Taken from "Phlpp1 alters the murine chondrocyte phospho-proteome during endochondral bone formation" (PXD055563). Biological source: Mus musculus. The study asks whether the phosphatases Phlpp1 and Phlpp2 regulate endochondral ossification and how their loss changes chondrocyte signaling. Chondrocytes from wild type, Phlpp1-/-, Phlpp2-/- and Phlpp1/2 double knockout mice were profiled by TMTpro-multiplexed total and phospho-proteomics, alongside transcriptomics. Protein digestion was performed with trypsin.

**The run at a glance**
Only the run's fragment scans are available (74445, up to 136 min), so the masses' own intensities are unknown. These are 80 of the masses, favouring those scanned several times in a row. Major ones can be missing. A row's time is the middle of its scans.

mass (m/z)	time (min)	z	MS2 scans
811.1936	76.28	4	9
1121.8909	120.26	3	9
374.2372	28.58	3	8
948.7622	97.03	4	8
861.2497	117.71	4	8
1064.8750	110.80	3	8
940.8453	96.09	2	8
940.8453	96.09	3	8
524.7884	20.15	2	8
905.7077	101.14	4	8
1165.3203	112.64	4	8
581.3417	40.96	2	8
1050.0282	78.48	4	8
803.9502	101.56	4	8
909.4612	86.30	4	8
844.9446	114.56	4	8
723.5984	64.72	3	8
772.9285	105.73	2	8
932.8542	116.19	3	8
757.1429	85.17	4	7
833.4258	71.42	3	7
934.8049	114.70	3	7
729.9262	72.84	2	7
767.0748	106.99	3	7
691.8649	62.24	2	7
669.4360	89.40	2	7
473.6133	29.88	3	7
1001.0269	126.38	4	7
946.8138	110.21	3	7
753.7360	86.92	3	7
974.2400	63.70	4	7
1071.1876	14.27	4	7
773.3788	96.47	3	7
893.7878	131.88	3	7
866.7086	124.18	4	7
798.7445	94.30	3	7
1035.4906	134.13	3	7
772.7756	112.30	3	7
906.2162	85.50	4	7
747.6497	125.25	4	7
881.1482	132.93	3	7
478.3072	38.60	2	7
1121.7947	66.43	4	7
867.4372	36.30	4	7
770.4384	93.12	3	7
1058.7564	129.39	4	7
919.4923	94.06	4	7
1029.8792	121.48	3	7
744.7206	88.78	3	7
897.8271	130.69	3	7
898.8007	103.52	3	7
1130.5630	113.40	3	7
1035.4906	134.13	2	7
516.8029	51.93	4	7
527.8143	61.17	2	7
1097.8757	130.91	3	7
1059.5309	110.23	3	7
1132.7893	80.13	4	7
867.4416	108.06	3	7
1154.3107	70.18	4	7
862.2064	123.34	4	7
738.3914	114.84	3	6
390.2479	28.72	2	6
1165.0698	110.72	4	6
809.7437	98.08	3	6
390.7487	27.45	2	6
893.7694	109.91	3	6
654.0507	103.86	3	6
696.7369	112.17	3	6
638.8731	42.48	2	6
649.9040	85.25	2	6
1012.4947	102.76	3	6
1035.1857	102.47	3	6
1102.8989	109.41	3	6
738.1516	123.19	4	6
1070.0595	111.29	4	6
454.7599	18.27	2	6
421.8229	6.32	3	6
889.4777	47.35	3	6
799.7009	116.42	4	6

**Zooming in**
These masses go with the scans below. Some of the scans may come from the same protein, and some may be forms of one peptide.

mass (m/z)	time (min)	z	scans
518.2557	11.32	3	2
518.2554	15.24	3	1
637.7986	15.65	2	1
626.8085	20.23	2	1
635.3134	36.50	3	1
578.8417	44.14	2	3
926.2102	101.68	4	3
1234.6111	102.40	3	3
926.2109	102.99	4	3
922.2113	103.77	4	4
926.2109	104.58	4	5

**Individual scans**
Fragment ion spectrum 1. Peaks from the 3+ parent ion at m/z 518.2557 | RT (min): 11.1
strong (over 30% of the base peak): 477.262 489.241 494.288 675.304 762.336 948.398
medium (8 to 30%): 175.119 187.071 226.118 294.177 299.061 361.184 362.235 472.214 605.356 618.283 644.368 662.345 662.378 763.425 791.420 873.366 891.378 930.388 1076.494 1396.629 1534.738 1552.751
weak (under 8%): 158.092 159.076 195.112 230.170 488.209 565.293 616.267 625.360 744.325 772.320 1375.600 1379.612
Proposed peptide: GDK[TMTpro]GESGEQGER, confident, 99%
Interpreted peaks: y(1)-NH3 (158.09) | internal GE-CO (159.08) | y(1) (175.12) | internal GE (187.07) | b(3)-H2O^2 (294.18) | y(3) (361.18) | y(4)-NH3 (472.21) | y(4) (489.24) | b(3) (605.36) | y(5) (618.28) | b(4)-H2O (644.37) | b(4) (662.38) | y(6) (675.30) | y(7)-H2O (744.33) | y(7) (762.34) | a(5) (763.43) | b(5) (791.42) | y(8)-H2O (873.37) | y(8) (891.38) | y(9)-H2O (930.39) | y(9) (948.40) | parent (1552.75)

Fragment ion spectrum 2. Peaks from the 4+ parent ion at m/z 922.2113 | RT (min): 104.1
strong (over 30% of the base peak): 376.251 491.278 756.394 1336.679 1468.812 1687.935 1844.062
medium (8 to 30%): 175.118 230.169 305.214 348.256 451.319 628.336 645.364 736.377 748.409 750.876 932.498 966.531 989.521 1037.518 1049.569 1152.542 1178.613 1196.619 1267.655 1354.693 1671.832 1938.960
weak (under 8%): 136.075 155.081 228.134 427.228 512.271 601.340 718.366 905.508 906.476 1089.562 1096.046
Proposed peptide: no peptide assigned

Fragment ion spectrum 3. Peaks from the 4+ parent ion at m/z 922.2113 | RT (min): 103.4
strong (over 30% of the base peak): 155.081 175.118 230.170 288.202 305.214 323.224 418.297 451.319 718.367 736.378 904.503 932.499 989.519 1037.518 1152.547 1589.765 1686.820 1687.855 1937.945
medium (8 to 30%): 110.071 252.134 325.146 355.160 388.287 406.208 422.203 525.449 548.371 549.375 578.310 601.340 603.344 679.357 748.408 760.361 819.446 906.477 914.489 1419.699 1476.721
Proposed peptide: [TMTpro]-SGETGPVGPP[Oxidation]GSPGPPGPPGPP[Oxidation]GPGIDMSAFAGLGQR, doubtful, 10% / [TMTpro]-SGETGPVGPPGSP[Oxidation]GPPGPPGPP[Oxidation]GPGIDMSAFAGLGQR, doubtful, 10% / [TMTpro]-SGETGPVGPPGSPGPP[Oxidation]GPPGPP[Oxidation]GPGIDMSAFAGLGQR, doubtful, 10% / [TMTpro]-SGETGPVGPPGSPGPPGPP[Oxidation]GPP[Oxidation]GPGIDMSAFAGLGQR, doubtful, 5% / other, leaning, 65%
The doubt is over which residue is modified.
Interpreted peaks, assuming the first: internal GP (155.08) | y(1) (175.12) | internal PGP (252.13) | tag ion (305.21) | internal PP[Oxidation]GS (355.16) | internal PGPPG (406.21) | internal PGPP[Oxidation]G (422.20) | b(3) (578.31) | y(6) (601.34) | b(4) (679.36) | b(5)-H2O (718.37) | b(5) (736.38) | y(7) (748.41) | y(8) (819.45) | a(7) (904.50) | y(9) (906.48) | b(7)-H2O (914.49) | b(7) (932.50) | b(8) (989.52) | y(10) (1037.52) | y(11) (1152.55) | y(14) (1419.70) | y(15) (1476.72) | y(16) (1589.77) | y(17) (1686.82) | y(20) (1937.95)

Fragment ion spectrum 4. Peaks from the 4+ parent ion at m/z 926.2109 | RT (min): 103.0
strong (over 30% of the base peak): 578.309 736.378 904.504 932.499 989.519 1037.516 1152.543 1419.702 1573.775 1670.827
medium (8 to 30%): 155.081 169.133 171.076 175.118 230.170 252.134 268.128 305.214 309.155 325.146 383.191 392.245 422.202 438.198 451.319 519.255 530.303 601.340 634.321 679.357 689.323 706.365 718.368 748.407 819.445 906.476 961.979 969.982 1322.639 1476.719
Proposed peptide: [TMTpro]-SGETGPVGP[Oxidation]P[Oxidation]GSP[Oxidation]GPPGPPGPPGPGIDMSAFAGLGQR, doubtful, 15% / [TMTpro]-SGETGPVGPP[Oxidation]GSP[Oxidation]GP[Oxidation]PGPPGPPGPGIDMSAFAGLGQR, doubtful, 10% / [TMTpro]-SGETGPVGP[Oxidation]PGSP[Oxidation]GPP[Oxidation]GPPGPPGPGIDMSAFAGLGQR, doubtful, 10% / [TMTpro]-SGETGPVGP[Oxidation]PGSP[Oxidation]GPPGPP[Oxidation]GPPGPGIDMSAFAGLGQR, doubtful, 10% / other, tentative, 55%
The doubt is over which residue is modified.
Interpreted peaks, assuming the first: internal GP (155.08) | internal GP[Oxidation] (171.08) | y(1) (175.12) | internal GPP (252.13) | internal P[Oxidation]GP (268.13) | tag ion (305.21) | internal GPPG (309.16) | internal VGP[Oxidation]P[Oxidation] (383.19) | b(1) (392.25) | internal P[Oxidation]GPPG (422.20) | internal P[Oxidation]GPPGP (519.26) | y(5) (530.30) | b(3) (578.31) | y(6) (601.34) | b(4) (679.36) | b(5)-H2O (718.37) | b(5) (736.38) | y(7) (748.41) | y(8) (819.45) | a(7) (904.50) | y(9) (906.48) | b(7) (932.50) | b(8) (989.52) | y(10) (1037.52) | y(11) (1152.54) | y(13) (1322.64) | y(14) (1419.70) | y(15) (1476.72) | y(16) (1573.78) | y(17) (1670.83)

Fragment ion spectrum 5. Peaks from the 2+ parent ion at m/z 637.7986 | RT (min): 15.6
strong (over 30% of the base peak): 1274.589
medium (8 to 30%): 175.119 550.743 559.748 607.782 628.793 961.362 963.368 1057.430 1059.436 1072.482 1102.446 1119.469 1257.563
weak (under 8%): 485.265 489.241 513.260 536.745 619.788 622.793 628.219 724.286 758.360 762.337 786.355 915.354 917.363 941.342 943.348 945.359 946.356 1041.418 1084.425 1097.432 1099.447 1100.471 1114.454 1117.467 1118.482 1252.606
Proposed peptide: [TMTpro]-GESGEQGER + a sodium ion in place of a proton (+21.982 Da) (site open), tentative, 40% / other, tentative, 60%
Interpreted peaks: y(1) (175.12) | a(2) (485.27) | y(4) (489.24) | b(2) (513.26) | parent-H2O^2 (628.79) | a(5) (758.36) | y(7) (762.34) | b(5) (786.36) | a(8) (1072.48) | b(8) (1100.47) | parent (1274.59)

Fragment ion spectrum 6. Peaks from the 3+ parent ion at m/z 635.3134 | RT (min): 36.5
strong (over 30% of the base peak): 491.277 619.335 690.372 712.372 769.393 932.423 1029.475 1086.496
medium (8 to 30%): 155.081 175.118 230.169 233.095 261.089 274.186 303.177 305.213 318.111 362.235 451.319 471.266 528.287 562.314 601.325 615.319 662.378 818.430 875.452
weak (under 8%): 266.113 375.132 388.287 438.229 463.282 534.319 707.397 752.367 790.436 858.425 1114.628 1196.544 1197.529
Proposed peptide: [TMTpro]-GEAGAQGPM[Dioxidation]GPSGPAGAR, fairly confident, 90%
Interpreted peaks: internal GP (155.08) | y(1) (175.12) | internal PM[Dioxidation]-CO (233.10) | internal PM[Dioxidation] (261.09) | y(3) (303.18) | tag ion (305.21) | internal GPM[Dioxidation] (318.11) | b(1) (362.24) | internal GPM[Dioxidation]G (375.13) | a(2) (463.28) | y(5) (471.27) | b(2) (491.28) | y(6) (528.29) | a(3) (534.32) | b(3) (562.31) | b(4)-H2O (601.33) | y(7) (615.32) | b(4) (619.34) | a(5) (662.38) | b(5) (690.37) | y(8) (712.37) | y(9)-NH3 (752.37) | y(9) (769.39) | a(6) (790.44) | b(6) (818.43) | b(7)-NH3 (858.43) | b(7) (875.45) | y(10) (932.42) | y(11) (1029.48) | y(12) (1086.50) | y(13)-H2O (1196.54) | y(13)-NH3 (1197.53)

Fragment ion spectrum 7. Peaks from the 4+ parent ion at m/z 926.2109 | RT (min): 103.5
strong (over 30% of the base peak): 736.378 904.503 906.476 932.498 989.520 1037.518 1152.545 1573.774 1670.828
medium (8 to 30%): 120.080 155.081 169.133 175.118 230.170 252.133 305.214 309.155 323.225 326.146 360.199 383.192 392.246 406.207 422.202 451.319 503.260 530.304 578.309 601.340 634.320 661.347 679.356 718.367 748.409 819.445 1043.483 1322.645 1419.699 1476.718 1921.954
Proposed peptide: [TMTpro]-SGETGPVGP[Oxidation]P[Oxidation]GSP[Oxidation]GPPGPPGPPGPGIDMSAFAGLGQR, doubtful, 15% / [TMTpro]-SGETGPVGP[Oxidation]P[Oxidation]GSPGPP[Oxidation]GPPGPPGPGIDMSAFAGLGQR, doubtful, 15% / [TMTpro]-SGETGPVGPP[Oxidation]GSP[Oxidation]GP[Oxidation]PGPPGPPGPGIDMSAFAGLGQR, doubtful, 10% / [TMTpro]-SGETGPVGPP[Oxidation]GSPGP[Oxidation]P[Oxidation]GPPGPPGPGIDMSAFAGLGQR, doubtful, 10% / other, tentative, 50%
The doubt is over which residue is modified.
Interpreted peaks, assuming the first: imm(F) (120.08) | internal GP (155.08) | y(1) (175.12) | internal GPP (252.13) | tag ion (305.21) | internal GPPG (309.16) | y(3) (360.20) | internal VGP[Oxidation]P[Oxidation] (383.19) | b(1) (392.25) | internal PGPPG (406.21) | internal P[Oxidation]GPPG (422.20) | internal PPGPPG (503.26) | y(5) (530.30) | b(3) (578.31) | y(6) (601.34) | b(4)-H2O (661.35) | b(4) (679.36) | b(5)-H2O (718.37) | b(5) (736.38) | y(7) (748.41) | y(8) (819.45) | a(7) (904.50) | y(9) (906.48) | b(7) (932.50) | b(8) (989.52) | y(10) (1037.52) | y(11) (1152.55) | y(13) (1322.65) | y(14) (1419.70) | y(15) (1476.72) | y(16) (1573.77) | y(17) (1670.83) | y(20) (1921.95)

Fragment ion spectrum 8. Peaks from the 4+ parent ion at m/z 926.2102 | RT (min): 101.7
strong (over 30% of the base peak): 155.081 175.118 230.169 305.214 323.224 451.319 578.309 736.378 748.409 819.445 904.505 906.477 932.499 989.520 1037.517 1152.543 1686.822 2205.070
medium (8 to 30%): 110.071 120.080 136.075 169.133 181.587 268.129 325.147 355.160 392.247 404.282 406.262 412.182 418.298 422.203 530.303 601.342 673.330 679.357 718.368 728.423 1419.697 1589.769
Proposed peptide: [TMTpro]-SGETGPVGP[Oxidation]P[Oxidation]GSPGPPGPPGPPGP[Oxidation]GIDMSAFAGLGQR, doubtful, 10% / [TMTpro]-SGETGPVGPPGSP[Oxidation]GP[Oxidation]PGPPGPPGP[Oxidation]GIDMSAFAGLGQR, doubtful, 10% / [TMTpro]-SGETGPVGPP[Oxidation]GSPGP[Oxidation]PGPPGPPGP[Oxidation]GIDMSAFAGLGQR, doubtful, 10% / [TMTpro]-SGETGPVGP[Oxidation]PGSPGPP[Oxidation]GPPGPPGP[Oxidation]GIDMSAFAGLGQR, doubtful, 10% / other, tentative, 60%
The doubt is over which residue is modified.
Interpreted peaks, assuming the first: imm(F) (120.08) | internal GP (155.08) | y(1) (175.12) | internal PGP[Oxidation] (268.13) | tag ion (305.21) | internal PGP[Oxidation]G (325.15) | internal P[Oxidation]GSP (355.16) | b(1) (392.25) | internal P[Oxidation]GSPG (412.18) | internal PPGP[Oxidation]G (422.20) | y(5) (530.30) | b(3) (578.31) | y(6) (601.34) | b(4) (679.36) | b(5) (736.38) | y(7) (748.41) | y(8) (819.45) | a(7) (904.51) | y(9) (906.48) | b(7) (932.50) | b(8) (989.52) | y(10) (1037.52) | y(11) (1152.54) | y(16) (1589.77) | y(17) (1686.82)

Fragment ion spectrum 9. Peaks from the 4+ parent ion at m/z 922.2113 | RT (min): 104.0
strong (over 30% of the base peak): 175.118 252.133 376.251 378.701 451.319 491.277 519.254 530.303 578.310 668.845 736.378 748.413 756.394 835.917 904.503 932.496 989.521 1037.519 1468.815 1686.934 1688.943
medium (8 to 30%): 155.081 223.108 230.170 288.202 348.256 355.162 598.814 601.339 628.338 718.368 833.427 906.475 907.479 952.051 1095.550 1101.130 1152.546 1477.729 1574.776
Proposed peptide: not identified

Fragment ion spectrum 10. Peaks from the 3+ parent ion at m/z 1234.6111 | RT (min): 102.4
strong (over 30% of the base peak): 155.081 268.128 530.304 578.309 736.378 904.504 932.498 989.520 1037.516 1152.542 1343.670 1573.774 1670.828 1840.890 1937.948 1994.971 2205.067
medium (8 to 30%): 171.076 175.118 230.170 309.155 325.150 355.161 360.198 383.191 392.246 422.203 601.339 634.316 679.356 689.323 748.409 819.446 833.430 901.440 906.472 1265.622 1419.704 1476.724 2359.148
Proposed peptide: [TMTpro]-SGETGPVGPP[Oxidation]GSPGP[Oxidation]PGPP[Oxidation]GPPGPGIDMSAFAGLGQR, doubtful, 25% / [TMTpro]-SGETGPVGP[Oxidation]PGSPGPP[Oxidation]GPP[Oxidation]GPPGPGIDMSAFAGLGQR, doubtful, 25% / [TMTpro]-SGETGPVGP[Oxidation]PGSP[Oxidation]GPPGPP[Oxidation]GPPGPGIDMSAFAGLGQR, doubtful, 20% / other, doubtful, 30%
The doubt is over which residue is modified.
Interpreted peaks, assuming the first: internal GP (155.08) | internal P[Oxidation]G (171.08) | y(1) (175.12) | internal GPP[Oxidation] (268.13) | internal GPPG (309.16) | internal GPP[Oxidation]G (325.15) | internal PP[Oxidation]GS (355.16) | y(3) (360.20) | internal PGID (383.19) | b(1) (392.25) | internal PGP[Oxidation]PG (422.20) | y(5) (530.30) | b(3) (578.31) | y(6) (601.34) | b(4) (679.36) | b(5) (736.38) | y(7) (748.41) | y(8) (819.45) | b(6) (833.43) | a(7) (904.50) | y(9) (906.47) | b(7) (932.50) | b(8) (989.52) | y(10) (1037.52) | y(11) (1152.54) | y(12) (1265.62) | b(12) (1343.67) | y(14) (1419.70) | y(15) (1476.72) | y(16) (1573.77) | y(17) (1670.83) | y(19) (1840.89) | y(20) (1937.95) | y(21) (1994.97) | y(23) (2205.07) | y(25) (2359.15)

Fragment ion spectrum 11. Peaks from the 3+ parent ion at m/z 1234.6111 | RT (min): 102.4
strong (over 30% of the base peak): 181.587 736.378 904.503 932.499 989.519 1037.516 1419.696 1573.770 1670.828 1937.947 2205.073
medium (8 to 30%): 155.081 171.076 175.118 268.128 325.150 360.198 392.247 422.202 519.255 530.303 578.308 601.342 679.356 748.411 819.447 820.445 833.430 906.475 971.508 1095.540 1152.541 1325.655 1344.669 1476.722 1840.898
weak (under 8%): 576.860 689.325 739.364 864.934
Proposed peptide: [TMTpro]-SGETGPVGPP[Oxidation]GSPGP[Oxidation]PGPP[Oxidation]GPPGPGIDMSAFAGLGQR, doubtful, 20% / [TMTpro]-SGETGPVGP[Oxidation]PGSPGPP[Oxidation]GPP[Oxidation]GPPGPGIDMSAFAGLGQR, doubtful, 20% / [TMTpro]-SGETGPVGP[Oxidation]PGSP[Oxidation]GPPGPP[Oxidation]GPPGPGIDMSAFAGLGQR, doubtful, 15% / other, tentative, 45%
The doubt is over which residue is modified.
Interpreted peaks, assuming the first: internal GP (155.08) | internal P[Oxidation]G (171.08) | y(1) (175.12) | internal GPP[Oxidation] (268.13) | internal GPP[Oxidation]G (325.15) | y(3) (360.20) | b(1) (392.25) | internal PGP[Oxidation]PG (422.20) | internal PGP[Oxidation]PGP (519.26) | y(5) (530.30) | b(3) (578.31) | y(6) (601.34) | b(4) (679.36) | b(5) (736.38) | y(7) (748.41) | y(8) (819.45) | b(6) (833.43) | a(7) (904.50) | y(9) (906.48) | b(7) (932.50) | b(8)-H2O (971.51) | b(8) (989.52) | y(10) (1037.52) | y(11) (1152.54) | b(12)-H2O (1325.66) | y(14) (1419.70) | y(15) (1476.72) | y(16) (1573.77) | y(17) (1670.83) | y(19) (1840.90) | y(20) (1937.95) | y(23) (2205.07)

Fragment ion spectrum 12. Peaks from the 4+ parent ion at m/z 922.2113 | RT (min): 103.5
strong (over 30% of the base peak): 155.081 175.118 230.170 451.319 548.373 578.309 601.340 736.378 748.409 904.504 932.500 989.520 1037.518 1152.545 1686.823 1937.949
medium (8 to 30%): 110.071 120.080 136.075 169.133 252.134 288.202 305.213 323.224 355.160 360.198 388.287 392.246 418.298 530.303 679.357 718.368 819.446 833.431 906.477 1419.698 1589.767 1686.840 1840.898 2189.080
Proposed peptide: [TMTpro]-SGETGPVGPPGSP[Oxidation]GPPGPPGPP[Oxidation]GPGIDMSAFAGLGQR, doubtful, 20% / [TMTpro]-SGETGPVGPP[Oxidation]GSPGPPGPPGPP[Oxidation]GPGIDMSAFAGLGQR, doubtful, 20% / [TMTpro]-SGETGPVGPPGSPGPP[Oxidation]GPPGPP[Oxidation]GPGIDMSAFAGLGQR, doubtful, 15% / other, tentative, 45%
The doubt is over which residue is modified.
Interpreted peaks, assuming the first: imm(F) (120.08) | internal GP (155.08) | y(1) (175.12) | internal GPP (252.13) | tag ion (305.21) | internal PGSP[Oxidation] (355.16) | y(3) (360.20) | b(1) (392.25) | y(5) (530.30) | b(3) (578.31) | y(6) (601.34) | b(4) (679.36) | b(5)-H2O (718.37) | b(5) (736.38) | y(7) (748.41) | y(8) (819.45) | b(6) (833.43) | a(7) (904.50) | y(9) (906.48) | b(7) (932.50) | b(8) (989.52) | y(10) (1037.52) | y(11) (1152.55) | y(14) (1419.70) | y(16) (1589.77) | y(17) (1686.82) | y(19) (1840.90) | y(20) (1937.95) | y(23) (2189.08)

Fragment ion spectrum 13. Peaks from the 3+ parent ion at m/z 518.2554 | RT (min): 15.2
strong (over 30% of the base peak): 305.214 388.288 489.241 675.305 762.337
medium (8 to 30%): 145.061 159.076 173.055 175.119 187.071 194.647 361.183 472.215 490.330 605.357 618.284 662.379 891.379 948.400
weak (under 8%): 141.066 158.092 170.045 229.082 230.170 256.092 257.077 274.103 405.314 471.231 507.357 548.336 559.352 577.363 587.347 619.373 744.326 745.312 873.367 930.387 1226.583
Same precursor as scan 1, but 4 min later. Shared peaks include scan 1's y(1), y(3), y(4), y(5), y(6), y(7), y(8) and y(9).
Proposed peptide: GDK[TMTpro]GESGEQGER, confident, 99%
Interpreted peaks: a(2) (145.06) | y(1)-NH3 (158.09) | internal GE-CO (159.08) | b(2) (173.06) | y(1) (175.12) | internal GE (187.07) | internal GES-H2O (256.09) | internal GES (274.10) | tag ion (305.21) | y(3) (361.18) | y(4)-H2O (471.23) | y(4)-NH3 (472.22) | y(4) (489.24) | internal K[TMTpro]G (490.33) | internal DK[TMTpro] (548.34) | a(3) (577.36) | b(3)-H2O (587.35) | b(3) (605.36) | y(5) (618.28) | internal K[TMTpro]GE (619.37) | b(4) (662.38) | y(6) (675.31) | y(7)-H2O (744.33) | y(7)-NH3 (745.31) | y(7) (762.34) | y(8)-H2O (873.37) | y(8) (891.38) | y(9)-H2O (930.39) | y(9) (948.40)

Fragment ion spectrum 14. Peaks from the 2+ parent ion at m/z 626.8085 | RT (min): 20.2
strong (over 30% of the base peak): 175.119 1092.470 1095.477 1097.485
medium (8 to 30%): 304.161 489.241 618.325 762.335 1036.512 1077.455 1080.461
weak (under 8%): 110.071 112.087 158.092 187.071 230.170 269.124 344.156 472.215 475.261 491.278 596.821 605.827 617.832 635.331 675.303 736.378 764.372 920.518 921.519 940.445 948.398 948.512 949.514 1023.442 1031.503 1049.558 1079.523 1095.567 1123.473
Compared with scan 13, the neutral mass is about 300.14 Da lighter. Shared peaks include that scan's y(1), y(4), y(6) and y(7).
Proposed peptide: [TMTpro]-GESGEQGER, confident, 99%
Interpreted peaks: imm(R-NH3) (112.09) | y(1)-NH3 (158.09) | y(1) (175.12) | y(2) (304.16) | y(3)-NH3 (344.16) | y(4)-NH3 (472.22) | y(4) (489.24) | b(2) (491.28) | b(4) (635.33) | y(6) (675.30) | a(5) (736.38) | y(7) (762.34) | b(5) (764.37)

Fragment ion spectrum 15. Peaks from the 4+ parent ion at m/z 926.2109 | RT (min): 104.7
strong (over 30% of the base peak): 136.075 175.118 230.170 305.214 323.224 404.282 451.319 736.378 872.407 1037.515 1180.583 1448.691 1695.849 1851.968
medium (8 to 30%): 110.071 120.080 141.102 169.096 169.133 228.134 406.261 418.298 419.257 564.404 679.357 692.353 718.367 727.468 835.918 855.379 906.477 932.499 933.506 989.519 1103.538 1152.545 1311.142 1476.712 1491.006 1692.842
Proposed peptide: [TMTpro]-SGETGPVGPP[Oxidation]GSP[Oxidation]GPP[Oxidation]GPPGPPGPGIDMSAFAGLGQR, doubtful, 15% / [TMTpro]-SGETGPVGPP[Oxidation]GSP[Oxidation]GPPGPP[Oxidation]GPPGPGIDMSAFAGLGQR, doubtful, 15% / other, leaning, 70%
The doubt is over which residue is modified.
Interpreted peaks, assuming the first: imm(F) (120.08) | y(1) (175.12) | internal GLG (228.13) | tag ion (305.21) | b(4) (679.36) | b(5)-H2O (718.37) | b(5) (736.38) | y(17)^2 (835.92) | y(9) (906.48) | b(7) (932.50) | b(7)+i (933.51) | b(8) (989.52) | y(10) (1037.52) | y(11) (1152.55) | y(15) (1476.71)

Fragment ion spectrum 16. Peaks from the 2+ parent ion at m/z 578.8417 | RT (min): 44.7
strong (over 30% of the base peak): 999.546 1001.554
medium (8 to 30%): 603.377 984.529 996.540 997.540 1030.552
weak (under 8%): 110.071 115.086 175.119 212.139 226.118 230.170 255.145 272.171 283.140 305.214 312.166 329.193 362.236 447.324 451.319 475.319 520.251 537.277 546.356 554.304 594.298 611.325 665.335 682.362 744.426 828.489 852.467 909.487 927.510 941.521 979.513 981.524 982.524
Proposed peptide: [TMTpro]-GIAGPQGPR, confident, 99%
Interpreted peaks: y(1) (175.12) | internal AGP (226.12) | y(2)-NH3 (255.15) | y(2) (272.17) | internal GPQ (283.14) | tag ion (305.21) | y(3)-NH3 (312.17) | y(3) (329.19) | b(1) (362.24) | a(2) (447.32) | b(2) (475.32) | y(5)-NH3 (537.28) | b(3) (546.36) | y(5) (554.30) | y(6)-NH3 (594.30) | b(4) (603.38) | y(6) (611.33) | y(7)-NH3 (665.34) | y(7) (682.36) | b(6) (828.49)

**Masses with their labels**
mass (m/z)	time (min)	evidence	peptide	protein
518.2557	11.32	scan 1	GDK[TMTpro]GESGEQGER	Col2a1
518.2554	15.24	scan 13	GDK[TMTpro]GESGEQGER	Col2a1
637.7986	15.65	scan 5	[TMTpro]-GESGEQGER with a sodium ion in place of a proton (+21.982 Da); the site is not settled (only a guess)	Col2a1, if the peptide is right
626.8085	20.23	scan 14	[TMTpro]-GESGEQGER	Col2a1
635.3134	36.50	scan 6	[TMTpro]-GEAGAQGPM[Dioxidation]GPSGPAGAR	Col2a1
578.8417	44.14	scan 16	[TMTpro]-GIAGPQGPR	Col2a1
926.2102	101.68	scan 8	[TMTpro]-SGETGPVGP[Oxidation]P[Oxidation]GSPGPPGPPGPPGP[Oxidation]GIDMSAFAGLGQR (only a guess)	Col2a1, if the peptide is right
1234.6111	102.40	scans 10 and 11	[TMTpro]-SGETGPVGPP[Oxidation]GSPGP[Oxidation]PGPP[Oxidation]GPPGPGIDMSAFAGLGQR (only a guess)	Col2a1, if the peptide is right
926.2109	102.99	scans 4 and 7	[TMTpro]-SGETGPVGP[Oxidation]P[Oxidation]GSP[Oxidation]GPPGPPGPPGPGIDMSAFAGLGQR (only a guess)	Col2a1, if the peptide is right
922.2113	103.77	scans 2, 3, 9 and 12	[TMTpro]-SGETGPVGPPGSP[Oxidation]GPPGPPGPP[Oxidation]GPGIDMSAFAGLGQR (only a guess)	Col2a1, if the peptide is right
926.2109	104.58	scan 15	[TMTpro]-SGETGPVGPP[Oxidation]GSP[Oxidation]GPP[Oxidation]GPPGPPGPGIDMSAFAGLGQR (only a guess)	Col2a1, if the peptide is right

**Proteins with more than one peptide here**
- Scans 1, 6, 13, 14 and 16: 4 peptides of Collagen alpha-1(II) chain (Col2a1, P28481). These scans cover residues 1089-1127 of its 1487 residues. Scans 3, 4, 5, 7, 8, 10, 11, 12 and 15 may belong here too.